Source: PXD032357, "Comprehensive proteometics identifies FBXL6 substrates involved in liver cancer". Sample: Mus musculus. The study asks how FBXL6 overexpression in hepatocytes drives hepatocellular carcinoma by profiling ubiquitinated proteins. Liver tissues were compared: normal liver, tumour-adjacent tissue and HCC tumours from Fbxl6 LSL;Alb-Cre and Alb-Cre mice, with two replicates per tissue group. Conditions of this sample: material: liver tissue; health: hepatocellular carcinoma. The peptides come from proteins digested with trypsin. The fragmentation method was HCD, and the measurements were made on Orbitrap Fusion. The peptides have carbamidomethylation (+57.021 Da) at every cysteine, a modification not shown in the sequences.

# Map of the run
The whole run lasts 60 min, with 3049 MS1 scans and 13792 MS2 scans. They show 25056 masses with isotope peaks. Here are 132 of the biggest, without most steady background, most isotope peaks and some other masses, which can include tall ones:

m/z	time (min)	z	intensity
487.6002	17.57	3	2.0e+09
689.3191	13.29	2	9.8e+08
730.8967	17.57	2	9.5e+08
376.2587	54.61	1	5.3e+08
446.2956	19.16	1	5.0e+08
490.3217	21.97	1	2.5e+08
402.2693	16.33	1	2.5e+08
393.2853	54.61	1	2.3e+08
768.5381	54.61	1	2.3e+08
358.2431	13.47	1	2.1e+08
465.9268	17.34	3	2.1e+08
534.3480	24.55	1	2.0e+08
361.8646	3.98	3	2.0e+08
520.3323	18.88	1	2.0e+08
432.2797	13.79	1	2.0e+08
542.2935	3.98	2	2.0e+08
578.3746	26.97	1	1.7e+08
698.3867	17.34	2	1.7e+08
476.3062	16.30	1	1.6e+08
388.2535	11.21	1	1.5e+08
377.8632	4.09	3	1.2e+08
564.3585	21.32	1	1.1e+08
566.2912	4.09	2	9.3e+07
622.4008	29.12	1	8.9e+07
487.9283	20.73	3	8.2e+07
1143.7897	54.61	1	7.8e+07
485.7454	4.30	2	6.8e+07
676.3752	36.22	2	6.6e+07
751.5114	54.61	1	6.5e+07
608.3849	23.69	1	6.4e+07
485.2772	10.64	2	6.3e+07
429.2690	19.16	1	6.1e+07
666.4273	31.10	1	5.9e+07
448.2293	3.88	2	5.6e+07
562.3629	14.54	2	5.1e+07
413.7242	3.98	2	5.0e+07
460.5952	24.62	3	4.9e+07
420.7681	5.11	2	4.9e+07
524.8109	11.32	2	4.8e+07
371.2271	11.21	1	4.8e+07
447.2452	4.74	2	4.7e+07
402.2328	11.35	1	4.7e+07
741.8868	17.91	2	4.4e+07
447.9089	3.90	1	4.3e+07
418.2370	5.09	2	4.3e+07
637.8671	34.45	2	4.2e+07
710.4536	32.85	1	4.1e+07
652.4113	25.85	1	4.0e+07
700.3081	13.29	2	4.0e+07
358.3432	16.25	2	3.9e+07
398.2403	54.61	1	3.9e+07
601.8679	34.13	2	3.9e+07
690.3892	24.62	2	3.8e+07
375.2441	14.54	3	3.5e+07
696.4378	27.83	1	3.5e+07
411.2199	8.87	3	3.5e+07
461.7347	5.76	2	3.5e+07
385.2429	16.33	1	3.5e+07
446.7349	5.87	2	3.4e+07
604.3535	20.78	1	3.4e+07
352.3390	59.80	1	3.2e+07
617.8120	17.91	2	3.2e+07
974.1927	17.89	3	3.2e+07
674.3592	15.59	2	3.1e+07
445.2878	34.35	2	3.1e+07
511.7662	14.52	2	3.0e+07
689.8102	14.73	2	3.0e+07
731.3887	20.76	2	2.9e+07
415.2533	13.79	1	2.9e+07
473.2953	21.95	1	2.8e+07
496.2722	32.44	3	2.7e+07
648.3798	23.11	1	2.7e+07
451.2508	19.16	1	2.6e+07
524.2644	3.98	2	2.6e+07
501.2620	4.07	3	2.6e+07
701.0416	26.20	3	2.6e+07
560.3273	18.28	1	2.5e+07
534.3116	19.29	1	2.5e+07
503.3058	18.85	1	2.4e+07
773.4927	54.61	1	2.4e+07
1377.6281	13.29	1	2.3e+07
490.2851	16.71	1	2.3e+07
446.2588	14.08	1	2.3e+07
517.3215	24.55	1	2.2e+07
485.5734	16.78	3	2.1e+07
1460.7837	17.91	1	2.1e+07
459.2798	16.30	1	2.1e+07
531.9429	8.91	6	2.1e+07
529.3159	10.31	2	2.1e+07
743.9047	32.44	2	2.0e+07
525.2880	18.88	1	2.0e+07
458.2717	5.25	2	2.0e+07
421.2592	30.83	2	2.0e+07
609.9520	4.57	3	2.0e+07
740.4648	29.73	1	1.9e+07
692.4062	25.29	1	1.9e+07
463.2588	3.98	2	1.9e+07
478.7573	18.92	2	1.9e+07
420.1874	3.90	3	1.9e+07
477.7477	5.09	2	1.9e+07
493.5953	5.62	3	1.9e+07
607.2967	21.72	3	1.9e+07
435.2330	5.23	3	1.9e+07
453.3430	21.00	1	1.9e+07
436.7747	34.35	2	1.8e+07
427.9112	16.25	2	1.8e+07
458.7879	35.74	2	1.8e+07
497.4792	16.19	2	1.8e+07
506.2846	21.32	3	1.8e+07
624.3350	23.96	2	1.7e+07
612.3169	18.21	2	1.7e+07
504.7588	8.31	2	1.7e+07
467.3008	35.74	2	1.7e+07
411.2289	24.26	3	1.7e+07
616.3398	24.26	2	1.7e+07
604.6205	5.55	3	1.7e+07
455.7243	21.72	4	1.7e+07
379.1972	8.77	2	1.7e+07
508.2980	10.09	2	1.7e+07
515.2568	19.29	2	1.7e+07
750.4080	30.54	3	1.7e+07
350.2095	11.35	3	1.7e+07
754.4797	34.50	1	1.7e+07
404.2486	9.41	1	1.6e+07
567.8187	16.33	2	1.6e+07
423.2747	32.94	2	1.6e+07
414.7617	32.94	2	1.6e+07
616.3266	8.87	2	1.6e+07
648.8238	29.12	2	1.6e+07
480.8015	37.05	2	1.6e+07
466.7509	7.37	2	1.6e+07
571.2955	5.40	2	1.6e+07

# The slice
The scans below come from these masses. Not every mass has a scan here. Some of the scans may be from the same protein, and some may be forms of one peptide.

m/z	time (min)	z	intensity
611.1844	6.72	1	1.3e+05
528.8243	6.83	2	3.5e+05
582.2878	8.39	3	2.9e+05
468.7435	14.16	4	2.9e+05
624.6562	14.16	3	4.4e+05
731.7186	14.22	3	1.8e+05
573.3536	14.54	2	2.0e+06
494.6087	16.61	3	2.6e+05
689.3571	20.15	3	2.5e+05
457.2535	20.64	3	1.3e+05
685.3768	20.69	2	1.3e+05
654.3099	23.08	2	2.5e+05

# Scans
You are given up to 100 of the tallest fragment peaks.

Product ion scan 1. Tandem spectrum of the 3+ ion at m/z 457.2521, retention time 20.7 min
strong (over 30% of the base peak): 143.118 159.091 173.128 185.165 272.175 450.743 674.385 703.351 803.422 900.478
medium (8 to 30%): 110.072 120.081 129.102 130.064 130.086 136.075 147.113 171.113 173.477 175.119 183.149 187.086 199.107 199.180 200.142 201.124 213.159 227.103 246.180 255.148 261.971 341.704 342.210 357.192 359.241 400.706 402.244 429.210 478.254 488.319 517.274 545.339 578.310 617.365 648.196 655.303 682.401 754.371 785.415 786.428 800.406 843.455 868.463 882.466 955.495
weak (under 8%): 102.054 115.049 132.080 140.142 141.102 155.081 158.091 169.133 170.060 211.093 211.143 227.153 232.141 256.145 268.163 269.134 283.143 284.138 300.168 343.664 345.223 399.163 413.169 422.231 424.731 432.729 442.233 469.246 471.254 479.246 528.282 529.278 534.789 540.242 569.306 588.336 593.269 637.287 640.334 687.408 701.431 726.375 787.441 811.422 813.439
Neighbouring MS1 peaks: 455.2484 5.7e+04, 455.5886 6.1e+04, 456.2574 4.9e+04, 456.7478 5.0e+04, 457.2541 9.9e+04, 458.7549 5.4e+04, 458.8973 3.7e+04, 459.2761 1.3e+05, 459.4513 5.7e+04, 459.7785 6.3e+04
Match: GLWIPEGEK(gg)VK
P(correct): 0.99
From: Epidermal growth factor receptor (Egfr, Q01279)
Marked peaks: 147.113 is y1, 246.180 is y2, 488.319 is y3, 617.365 is y4, 674.385 is y5, 803.422 is y6, 900.478 is y7, 450.743 is y7²⁺, 171.113 is b2, 357.192 is b3, 129.102 is y1-H2O, 130.086 is y1-NH3, 785.415 is y6-H2O, 882.466 is y7-H2O, 442.233 is y7-NH3²⁺, 143.118 is a2, 413.169 is internal PEGE, 429.210 is internal GEK(gg), 471.254 is internal EK(gg)V, 655.303 is internal PEGEK(gg), 754.371 is internal PEGEK(gg)V, 102.054 is E immonium, 159.091 is W immonium
Further peaks fit a co-eluting peptide: VISLSGEHSIIGR (3+, m/z 456.59): 175.119 is y1, 213.159 is b2, 232.141 is y2, 345.223 is y3, 545.339 is y5, 682.401 is y6, 868.463 is y8, 955.495 is y9

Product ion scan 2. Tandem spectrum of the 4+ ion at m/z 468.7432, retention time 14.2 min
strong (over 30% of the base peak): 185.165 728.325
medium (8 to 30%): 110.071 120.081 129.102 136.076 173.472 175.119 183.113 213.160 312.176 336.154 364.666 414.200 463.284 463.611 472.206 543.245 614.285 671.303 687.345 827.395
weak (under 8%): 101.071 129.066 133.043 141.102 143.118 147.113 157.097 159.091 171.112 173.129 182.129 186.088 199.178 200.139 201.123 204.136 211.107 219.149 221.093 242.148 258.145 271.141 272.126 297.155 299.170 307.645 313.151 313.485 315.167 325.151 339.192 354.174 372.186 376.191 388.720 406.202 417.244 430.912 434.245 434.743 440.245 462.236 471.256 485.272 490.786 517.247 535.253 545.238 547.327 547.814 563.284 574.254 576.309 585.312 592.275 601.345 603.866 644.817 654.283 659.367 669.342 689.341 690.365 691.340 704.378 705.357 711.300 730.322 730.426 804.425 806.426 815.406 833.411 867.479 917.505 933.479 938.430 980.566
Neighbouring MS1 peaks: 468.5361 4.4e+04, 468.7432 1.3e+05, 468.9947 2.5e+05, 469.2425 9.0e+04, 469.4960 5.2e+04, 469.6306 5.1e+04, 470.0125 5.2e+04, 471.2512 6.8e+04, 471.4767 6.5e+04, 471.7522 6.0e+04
Match: LVEK(gg)YGLQVGGAACHR
P(correct): 0.99
From: Nicotinate-nucleotide pyrophosphorylase [carboxylating] (Qprt, Q91X91)
Marked peaks: 175.119 is y1, 312.176 is y2, 472.206 is y3, 543.245 is y4, 272.126 is y4²⁺, 614.285 is y5, 307.645 is y5²⁺, 671.303 is y6, 336.154 is y6²⁺, 728.325 is y7, 364.666 is y7²⁺, 827.395 is y8, 414.200 is y8²⁺, 563.284 is y11²⁺, 644.817 is y12²⁺, 213.160 is b2, 804.425 is b6, 917.505 is b7, 654.283 is y6-NH3, 711.300 is y7-NH3, 938.430 is y9-NH3, 185.165 is a2, 129.066 is internal GA, 129.102 is internal VG-CO, 143.118 is internal GL-CO, 157.097 is internal VG, 171.112 is internal GL, 186.088 is internal GGA, 221.093 is internal YG, 242.148 is internal LQ, 299.170 is internal GLQ, 354.174 is internal EK(gg)-H2O, 372.186 is internal EK(gg), 462.236 is internal YGLQ, 471.256 is internal VEK(gg), 535.253 is internal EK(gg)Y, 576.309 is internal K(gg)YGL, 592.275 is internal EK(gg)YG, 101.071 is Q immonium, 110.071 is H immonium, 133.043 is C(cam) immonium, 136.076 is Y immonium

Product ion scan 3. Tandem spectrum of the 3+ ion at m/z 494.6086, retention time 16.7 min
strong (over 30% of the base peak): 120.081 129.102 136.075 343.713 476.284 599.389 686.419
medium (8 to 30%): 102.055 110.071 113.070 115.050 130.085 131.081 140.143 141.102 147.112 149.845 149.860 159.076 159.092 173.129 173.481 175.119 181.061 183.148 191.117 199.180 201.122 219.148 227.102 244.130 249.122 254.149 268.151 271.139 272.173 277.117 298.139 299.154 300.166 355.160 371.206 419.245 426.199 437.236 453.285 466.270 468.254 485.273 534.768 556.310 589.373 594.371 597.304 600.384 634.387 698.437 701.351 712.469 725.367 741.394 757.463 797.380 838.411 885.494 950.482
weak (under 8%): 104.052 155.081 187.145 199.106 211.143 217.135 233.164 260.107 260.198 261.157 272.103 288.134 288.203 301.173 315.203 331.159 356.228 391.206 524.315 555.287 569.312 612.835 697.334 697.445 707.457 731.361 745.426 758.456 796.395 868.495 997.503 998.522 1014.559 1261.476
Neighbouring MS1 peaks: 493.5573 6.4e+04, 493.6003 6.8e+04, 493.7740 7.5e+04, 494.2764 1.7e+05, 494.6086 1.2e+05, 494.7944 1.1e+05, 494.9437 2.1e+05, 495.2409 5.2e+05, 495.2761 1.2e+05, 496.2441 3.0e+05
Match: LWAPEQAPLK(gg)SK
P(correct): 0.98
From: Destrin (Dstn, Q9R0P5)
Marked peaks: 147.112 is y1, 476.284 is y3, 589.373 is y4, 686.419 is y5, 343.713 is y5²⁺, 757.463 is y6, 1014.559 is y8, 556.310 is y9²⁺, 300.166 is b2, 371.206 is b3, 468.254 is b4, 597.304 is b5, 725.367 is b6, 796.395 is b7, 129.102 is y1-H2O, 130.085 is y1-NH3, 868.495 is y7-NH3, 272.173 is a2, 569.312 is a5, 298.139 is internal APE, 355.160 is internal PEQ, 426.199 is internal APEQ, 453.285 is internal PLK(gg), 102.055 is E immonium, 159.092 is W immonium

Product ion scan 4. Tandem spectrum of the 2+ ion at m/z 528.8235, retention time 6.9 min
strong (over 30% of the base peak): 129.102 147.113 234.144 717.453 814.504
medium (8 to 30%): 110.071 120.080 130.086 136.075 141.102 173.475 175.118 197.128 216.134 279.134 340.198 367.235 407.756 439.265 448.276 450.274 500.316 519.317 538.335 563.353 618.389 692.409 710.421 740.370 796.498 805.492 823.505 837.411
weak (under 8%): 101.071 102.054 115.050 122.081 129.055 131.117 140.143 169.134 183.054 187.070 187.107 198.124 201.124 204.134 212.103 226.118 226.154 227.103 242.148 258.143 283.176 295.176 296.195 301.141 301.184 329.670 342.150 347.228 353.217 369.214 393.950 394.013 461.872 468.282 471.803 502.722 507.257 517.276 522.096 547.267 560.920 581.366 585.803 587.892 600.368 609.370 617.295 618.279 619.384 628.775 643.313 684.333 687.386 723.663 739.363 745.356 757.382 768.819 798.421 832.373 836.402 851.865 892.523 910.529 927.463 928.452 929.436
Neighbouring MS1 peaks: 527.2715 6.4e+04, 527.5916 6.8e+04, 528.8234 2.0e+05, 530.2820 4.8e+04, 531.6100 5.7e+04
Match: K(gg)PVVATISK
P(correct): 0.99
From: Cystine/glutamate transporter (Slc7a11, Q9WTR6)
Marked peaks: 147.113 is y1, 234.144 is y2, 347.228 is y3, 448.276 is y4, 519.317 is y5, 618.389 is y6, 717.453 is y7, 814.504 is y8, 407.756 is y8²⁺, 340.198 is b2, 439.265 is b3, 538.335 is b4, 609.370 is b5, 710.421 is b6, 823.505 is b7, 910.529 is b8, 129.102 is y1-H2O, 130.086 is y1-NH3, 216.134 is y2-H2O, 600.368 is y6-H2O, 301.184 is y6-NH3²⁺, 796.498 is y8-H2O, 692.409 is b6-H2O, 805.492 is b7-H2O, 892.523 is b8-H2O, 169.134 is internal PV-CO, 197.128 is internal PV, 201.124 is internal IS, 296.195 is internal PVV, 367.235 is internal PVVA, 468.282 is internal PVVAT, 581.366 is internal PVVATI

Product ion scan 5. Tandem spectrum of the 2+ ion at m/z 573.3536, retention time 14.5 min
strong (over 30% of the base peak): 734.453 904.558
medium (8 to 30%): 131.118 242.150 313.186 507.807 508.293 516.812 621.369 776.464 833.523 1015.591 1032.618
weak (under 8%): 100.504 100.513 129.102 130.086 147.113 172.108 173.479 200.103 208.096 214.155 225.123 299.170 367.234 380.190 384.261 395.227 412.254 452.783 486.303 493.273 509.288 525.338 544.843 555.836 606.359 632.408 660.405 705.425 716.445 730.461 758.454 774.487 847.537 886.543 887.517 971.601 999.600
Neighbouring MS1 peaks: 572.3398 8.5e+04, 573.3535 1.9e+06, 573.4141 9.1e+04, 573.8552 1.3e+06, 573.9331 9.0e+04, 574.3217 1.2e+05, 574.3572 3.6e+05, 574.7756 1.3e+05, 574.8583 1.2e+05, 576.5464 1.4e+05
Match: unidentified

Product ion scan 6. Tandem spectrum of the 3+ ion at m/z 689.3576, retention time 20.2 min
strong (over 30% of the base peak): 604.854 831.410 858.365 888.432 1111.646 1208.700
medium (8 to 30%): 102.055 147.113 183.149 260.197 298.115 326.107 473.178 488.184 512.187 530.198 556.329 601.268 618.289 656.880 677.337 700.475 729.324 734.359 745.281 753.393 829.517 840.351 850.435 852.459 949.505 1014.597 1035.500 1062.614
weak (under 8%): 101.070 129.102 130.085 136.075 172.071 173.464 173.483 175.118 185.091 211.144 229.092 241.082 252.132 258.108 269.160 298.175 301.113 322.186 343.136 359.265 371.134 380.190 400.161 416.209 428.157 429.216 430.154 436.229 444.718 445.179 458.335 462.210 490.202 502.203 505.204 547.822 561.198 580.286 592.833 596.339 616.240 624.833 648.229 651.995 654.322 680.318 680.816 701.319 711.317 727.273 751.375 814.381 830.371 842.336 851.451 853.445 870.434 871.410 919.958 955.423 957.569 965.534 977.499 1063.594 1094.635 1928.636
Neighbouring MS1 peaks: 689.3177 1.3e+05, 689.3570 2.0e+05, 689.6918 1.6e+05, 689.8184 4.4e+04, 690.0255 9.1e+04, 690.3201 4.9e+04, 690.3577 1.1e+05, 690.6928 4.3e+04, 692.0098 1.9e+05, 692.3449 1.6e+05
Match: LPSMGDQEPPGQEK(gg)VVLK
P(correct): 0.99
From: Cystine/glutamate transporter (Slc7a11, Q9WTR6)
Marked peaks: 147.113 is y1, 260.197 is y2, 359.265 is y3, 458.335 is y4, 700.475 is y5, 829.517 is y6, 957.569 is y7, 1014.597 is y8, 1111.646 is y9, 556.329 is y9²⁺, 1208.700 is y10, 604.854 is y10²⁺, 211.144 is b2, 298.175 is b3, 429.216 is b4, 601.268 is b6, 729.324 is b7, 858.365 is b8, 955.423 is b9, 129.102 is y1-H2O, 130.085 is y1-NH3, 596.339 is y10-NH3²⁺, 919.958 is y16-NH3²⁺, 711.317 is b7-H2O, 840.351 is b8-H2O, 183.149 is a2, 830.371 is a8, 252.132 is internal PPG, 301.113 is internal GDQ, 380.190 is internal PPGQ, 430.154 is internal GDQE, 488.184 is internal PSMGD, 616.240 is internal PSMGDQ, 654.322 is internal PGQEK(gg), 751.375 is internal PPGQEK(gg), 753.393 is internal PGQEK(gg)V, 101.070 is Q immonium, 102.055 is E immonium
Further peaks fit a co-eluting peptide: GGGGNFGPGPGSNFR (2+, m/z 689.32): 172.071 is b3, 175.118 is y1, 229.092 is b4, 322.186 is y2, 343.136 is b5, 436.229 is y3, 490.202 is b6, 580.286 is y5, 677.337 is y6, 734.359 is y7, 831.410 is y8, 888.432 is y9, 1035.500 is y10

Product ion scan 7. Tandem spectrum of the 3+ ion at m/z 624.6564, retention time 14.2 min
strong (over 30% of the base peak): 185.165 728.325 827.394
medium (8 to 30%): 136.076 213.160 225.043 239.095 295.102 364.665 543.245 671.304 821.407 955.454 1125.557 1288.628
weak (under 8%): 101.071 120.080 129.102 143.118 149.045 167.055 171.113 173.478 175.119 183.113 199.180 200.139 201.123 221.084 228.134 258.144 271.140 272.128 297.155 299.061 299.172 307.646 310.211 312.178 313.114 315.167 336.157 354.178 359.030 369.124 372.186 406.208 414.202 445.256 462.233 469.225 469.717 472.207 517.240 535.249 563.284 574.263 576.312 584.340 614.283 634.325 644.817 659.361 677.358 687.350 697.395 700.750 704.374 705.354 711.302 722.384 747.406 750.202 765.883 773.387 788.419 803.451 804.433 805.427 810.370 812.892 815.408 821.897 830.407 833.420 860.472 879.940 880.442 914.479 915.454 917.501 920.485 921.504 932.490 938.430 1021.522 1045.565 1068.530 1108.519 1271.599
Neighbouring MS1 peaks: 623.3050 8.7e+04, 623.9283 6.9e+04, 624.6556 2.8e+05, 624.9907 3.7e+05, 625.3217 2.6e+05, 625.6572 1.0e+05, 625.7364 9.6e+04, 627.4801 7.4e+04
Same neutral mass as scan 2, at another charge and at about the same time. The peaks in common include scan 2's y6, y6²⁺, y7, y7²⁺, y8, y8²⁺, y11²⁺ and y12²⁺.
Match: LVEK(gg)YGLQVGGAACHR
P(correct): 0.99
From: Nicotinate-nucleotide pyrophosphorylase [carboxylating] (Qprt, Q91X91)
Marked peaks: 175.119 is y1, 312.178 is y2, 472.207 is y3, 543.245 is y4, 272.128 is y4²⁺, 614.283 is y5, 307.646 is y5²⁺, 671.304 is y6, 336.157 is y6²⁺, 728.325 is y7, 364.665 is y7²⁺, 827.394 is y8, 414.202 is y8²⁺, 955.454 is y9, 1068.530 is y10, 1125.557 is y11, 563.284 is y11²⁺, 1288.628 is y12, 644.817 is y12²⁺, 765.883 is y13²⁺, 830.407 is y14²⁺, 879.940 is y15²⁺, 213.160 is b2, 584.340 is b4, 747.406 is b5, 804.433 is b6, 917.501 is b7, 1045.565 is b8, 711.302 is y7-NH3, 810.370 is y8-NH3, 938.430 is y9-NH3, 469.717 is y9-NH3²⁺, 1108.519 is y11-NH3, 1271.599 is y12-NH3, 821.407 is y14-H2O²⁺, 821.897 is y14-NH3²⁺, 185.165 is a2, 143.118 is internal GL-CO, 171.113 is internal GL, 200.139 is internal QV-CO, 228.134 is internal QV, 299.172 is internal GLQ, 354.178 is internal EK(gg)-H2O, 372.186 is internal EK(gg), 406.208 is internal K(gg)Y, 462.233 is internal YGLQ, 517.240 is internal EK(gg)Y-H2O, 535.249 is internal EK(gg)Y, 576.312 is internal K(gg)YGL, 101.071 is Q immonium, 136.076 is Y immonium, 880.442 is y15²⁺+i

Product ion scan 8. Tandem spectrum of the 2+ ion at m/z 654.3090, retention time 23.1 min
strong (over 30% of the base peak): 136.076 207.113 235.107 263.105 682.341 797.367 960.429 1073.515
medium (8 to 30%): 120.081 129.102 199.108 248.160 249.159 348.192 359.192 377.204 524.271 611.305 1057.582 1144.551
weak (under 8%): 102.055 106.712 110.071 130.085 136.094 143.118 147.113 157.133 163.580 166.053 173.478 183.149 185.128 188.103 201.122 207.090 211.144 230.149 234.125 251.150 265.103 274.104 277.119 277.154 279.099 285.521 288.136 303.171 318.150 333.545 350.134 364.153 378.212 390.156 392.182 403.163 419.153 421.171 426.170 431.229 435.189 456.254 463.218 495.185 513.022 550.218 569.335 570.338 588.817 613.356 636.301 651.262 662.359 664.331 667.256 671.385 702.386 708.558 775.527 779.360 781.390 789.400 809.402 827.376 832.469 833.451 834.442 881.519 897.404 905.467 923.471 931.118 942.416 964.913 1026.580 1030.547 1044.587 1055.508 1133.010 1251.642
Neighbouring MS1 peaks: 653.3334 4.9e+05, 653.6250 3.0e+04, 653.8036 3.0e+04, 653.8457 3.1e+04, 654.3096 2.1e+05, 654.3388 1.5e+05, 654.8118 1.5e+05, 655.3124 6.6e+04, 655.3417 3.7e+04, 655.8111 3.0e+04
Match: YALYDASFETK
P(correct): 0.99
From: Destrin (Dstn, Q9R0P5)
Marked peaks: 147.113 is y1, 248.160 is y2, 377.204 is y3, 524.271 is y4, 611.305 is y5, 682.341 is y6, 797.367 is y7, 960.429 is y8, 1073.515 is y9, 1144.551 is y10, 235.107 is b2, 348.192 is b3, 129.102 is y1-H2O, 130.085 is y1-NH3, 230.149 is y2-H2O, 359.192 is y3-H2O, 664.331 is y6-H2O, 779.360 is y7-H2O, 942.416 is y8-H2O, 1055.508 is y9-H2O, 207.113 is a2, 157.133 is internal AL-CO, 185.128 is internal AL, 249.159 is internal LY-CO, 274.104 is internal DAS, 277.119 is internal FE, 277.154 is internal LY, 279.099 is internal YD, 350.134 is internal YDA, 364.153 is internal SFE, 392.182 is internal LYD, 421.171 is internal DASF, 435.189 is internal ASFE, 463.218 is internal ALYD, 102.055 is E immonium, 120.081 is F immonium, 136.076 is Y immonium

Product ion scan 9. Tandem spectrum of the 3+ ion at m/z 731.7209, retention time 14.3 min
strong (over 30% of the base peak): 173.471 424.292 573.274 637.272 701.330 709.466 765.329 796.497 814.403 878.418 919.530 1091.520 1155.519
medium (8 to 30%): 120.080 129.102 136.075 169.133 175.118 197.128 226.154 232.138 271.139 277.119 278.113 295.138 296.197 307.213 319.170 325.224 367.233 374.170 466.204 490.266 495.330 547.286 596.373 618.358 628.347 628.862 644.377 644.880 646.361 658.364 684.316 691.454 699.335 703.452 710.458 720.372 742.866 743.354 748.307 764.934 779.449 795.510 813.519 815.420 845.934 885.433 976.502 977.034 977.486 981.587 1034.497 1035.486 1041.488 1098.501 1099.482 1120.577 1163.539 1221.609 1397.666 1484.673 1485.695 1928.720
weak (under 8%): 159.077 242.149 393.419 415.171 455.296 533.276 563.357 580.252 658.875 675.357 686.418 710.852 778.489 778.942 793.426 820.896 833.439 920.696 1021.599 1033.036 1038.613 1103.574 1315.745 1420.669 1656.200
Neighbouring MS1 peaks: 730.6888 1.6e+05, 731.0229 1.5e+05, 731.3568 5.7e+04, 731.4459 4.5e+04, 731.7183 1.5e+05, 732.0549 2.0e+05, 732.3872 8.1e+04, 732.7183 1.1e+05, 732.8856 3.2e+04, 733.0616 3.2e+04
Match: KPVVATISK(gg)GGYLQGNM(ox)SGR
P(correct): 0.99
From: Cystine/glutamate transporter (Slc7a11, Q9WTR6)
Marked peaks: 175.118 is y1, 232.138 is y2, 319.170 is y3, 466.204 is y4, 580.252 is y5, 637.272 is y6, 765.329 is y7, 878.418 is y8, 1041.488 is y9, 1098.501 is y10, 1155.519 is y11, 1397.666 is y12, 699.335 is y12²⁺, 1484.673 is y13, 885.433 is y16²⁺, 1033.036 is y19²⁺, 226.154 is b2, 325.224 is b3, 424.292 is b4, 495.330 is b5, 596.373 is b6, 709.466 is b7, 796.497 is b8, 1038.613 is b9, 1315.745 is b12, 658.364 is b12²⁺, 778.942 is b14²⁺, 573.274 is y6-CH4SO, 701.330 is y7-CH4SO, 748.307 is y7-NH3, 374.170 is y7-H2O²⁺, 1034.497 is y10-CH4SO, 1091.520 is y11-CH4SO, 307.213 is b3-H2O, 691.454 is b7-H2O, 778.489 is b8-H2O, 1021.599 is b9-NH3, 169.133 is internal PV-CO, 197.128 is internal PV, 242.149 is internal LQ, 278.113 is internal GGY, 296.197 is internal PVV, 367.233 is internal PVVA, 136.075 is Y immonium, 779.449 is b14²⁺+i

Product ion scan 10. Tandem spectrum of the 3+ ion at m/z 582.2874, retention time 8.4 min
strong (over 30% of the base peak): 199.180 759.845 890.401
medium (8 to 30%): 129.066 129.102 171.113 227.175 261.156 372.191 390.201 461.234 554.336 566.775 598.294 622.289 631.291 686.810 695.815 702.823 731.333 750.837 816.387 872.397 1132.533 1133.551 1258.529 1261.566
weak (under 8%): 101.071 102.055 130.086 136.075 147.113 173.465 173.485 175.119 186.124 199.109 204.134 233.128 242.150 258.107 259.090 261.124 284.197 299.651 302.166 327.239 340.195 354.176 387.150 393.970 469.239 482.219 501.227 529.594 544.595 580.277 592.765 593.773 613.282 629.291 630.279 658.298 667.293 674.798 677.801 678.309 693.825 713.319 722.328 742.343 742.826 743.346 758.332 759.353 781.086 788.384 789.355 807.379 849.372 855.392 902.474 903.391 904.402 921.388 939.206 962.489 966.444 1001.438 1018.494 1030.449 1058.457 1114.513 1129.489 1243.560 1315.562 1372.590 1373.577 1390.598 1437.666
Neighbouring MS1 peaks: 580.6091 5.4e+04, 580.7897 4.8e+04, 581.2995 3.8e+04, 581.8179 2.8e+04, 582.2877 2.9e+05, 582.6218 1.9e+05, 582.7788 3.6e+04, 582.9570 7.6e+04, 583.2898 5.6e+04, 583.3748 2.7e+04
Match: LLGAEEK(gg)EYHAEGGK
P(correct): 0.99
From: Epidermal growth factor receptor (Egfr, Q01279)
Marked peaks: 147.113 is y1, 204.134 is y2, 261.156 is y3, 390.201 is y4, 461.234 is y5, 598.294 is y6, 299.651 is y6²⁺, 890.401 is y8, 1132.533 is y9, 566.775 is y9²⁺, 631.291 is y10²⁺, 695.815 is y11²⁺, 731.333 is y12²⁺, 759.845 is y13²⁺, 816.387 is y14²⁺, 544.595 is y14³⁺, 227.175 is b2, 284.197 is b3, 129.102 is y1-H2O, 130.086 is y1-NH3, 186.124 is y2-H2O, 372.191 is y4-H2O, 743.346 is y7-H2O, 872.397 is y8-H2O, 1243.560 is y10-H2O, 622.289 is y10-H2O²⁺, 686.810 is y11-H2O²⁺, 722.328 is y12-H2O²⁺, 750.837 is y13-H2O²⁺, 807.379 is y14-H2O²⁺, 199.180 is a2, 101.071 is internal GA-CO, 129.066 is internal GA, 171.113 is internal LG, 242.150 is internal LGA, 258.107 is internal GAE, 259.090 is internal EE, 387.150 is internal GAEE, 501.227 is internal EEK(gg), 102.055 is E immonium, 136.075 is Y immonium

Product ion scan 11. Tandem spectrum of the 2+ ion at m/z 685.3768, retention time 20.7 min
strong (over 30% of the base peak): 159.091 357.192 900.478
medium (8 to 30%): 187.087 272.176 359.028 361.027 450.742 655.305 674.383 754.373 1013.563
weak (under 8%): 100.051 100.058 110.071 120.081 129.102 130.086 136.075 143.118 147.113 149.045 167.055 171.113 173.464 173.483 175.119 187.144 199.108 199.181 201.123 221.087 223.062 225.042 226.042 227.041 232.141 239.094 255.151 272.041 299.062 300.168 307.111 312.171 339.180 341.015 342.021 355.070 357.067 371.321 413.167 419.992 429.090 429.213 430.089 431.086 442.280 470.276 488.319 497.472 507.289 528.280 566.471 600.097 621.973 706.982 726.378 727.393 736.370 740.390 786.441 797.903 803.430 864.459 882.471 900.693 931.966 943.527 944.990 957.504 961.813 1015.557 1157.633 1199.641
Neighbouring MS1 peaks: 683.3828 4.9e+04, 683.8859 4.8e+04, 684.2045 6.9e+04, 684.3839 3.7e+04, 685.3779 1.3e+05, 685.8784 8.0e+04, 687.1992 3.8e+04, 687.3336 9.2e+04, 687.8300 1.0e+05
The same neutral mass as scan 1, at another charge and at about the same time. The peaks in common include scan 1's b2, b3, y1, y3, y5, y6, y7 and y7²⁺.
Match: GLWIPEGEK(gg)VK
P(correct): 0.99
From: Epidermal growth factor receptor (Egfr, Q01279)
Marked peaks: 147.113 is y1, 488.319 is y3, 674.383 is y5, 803.430 is y6, 900.478 is y7, 450.742 is y7²⁺, 1013.563 is y8, 507.289 is y8²⁺, 1199.641 is y9, 171.113 is b2, 357.192 is b3, 470.276 is b4, 129.102 is y1-H2O, 130.086 is y1-NH3, 882.471 is y7-H2O, 339.180 is b3-H2O, 143.118 is a2, 442.280 is a4, 272.176 is internal LW-CO, 300.168 is internal LW, 413.167 is internal PEGE, 528.280 is internal GEK(gg)V, 655.305 is internal PEGEK(gg), 754.373 is internal PEGEK(gg)V, 159.091 is W immonium

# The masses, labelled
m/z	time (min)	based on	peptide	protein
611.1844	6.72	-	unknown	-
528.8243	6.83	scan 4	K(gg)PVVATISK	Slc7a11
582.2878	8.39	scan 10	LLGAEEK(gg)EYHAEGGK	Egfr
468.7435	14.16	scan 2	LVEK(gg)YGLQVGGAACHR	Qprt
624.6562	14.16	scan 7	LVEK(gg)YGLQVGGAACHR	Qprt
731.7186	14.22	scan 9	KPVVATISK(gg)GGYLQGNM(ox)SGR	Slc7a11
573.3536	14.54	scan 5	unknown	-
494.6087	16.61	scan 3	LWAPEQAPLK(gg)SK	Dstn
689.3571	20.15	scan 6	LPSMGDQEPPGQEK(gg)VVLK	Slc7a11
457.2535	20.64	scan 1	GLWIPEGEK(gg)VK	Egfr
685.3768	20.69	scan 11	GLWIPEGEK(gg)VK	Egfr
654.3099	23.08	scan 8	YALYDASFETK	Dstn

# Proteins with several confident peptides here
- Scans 1, 10 and 11: 2 peptides of Epidermal growth factor receptor (Egfr, Q01279). These scans cover residues 731-741 and 863-877 of its 1210 residues.
- Scans 3 and 8: 2 peptides of Destrin (Dstn, Q9R0P5). These scans cover residues 82-92 and 103-114 of its 165 residues.
- Scans 4, 6 and 9: 3 peptides of Cystine/glutamate transporter (Slc7a11, Q9WTR6). These scans cover residues 4-41 of its 502 residues.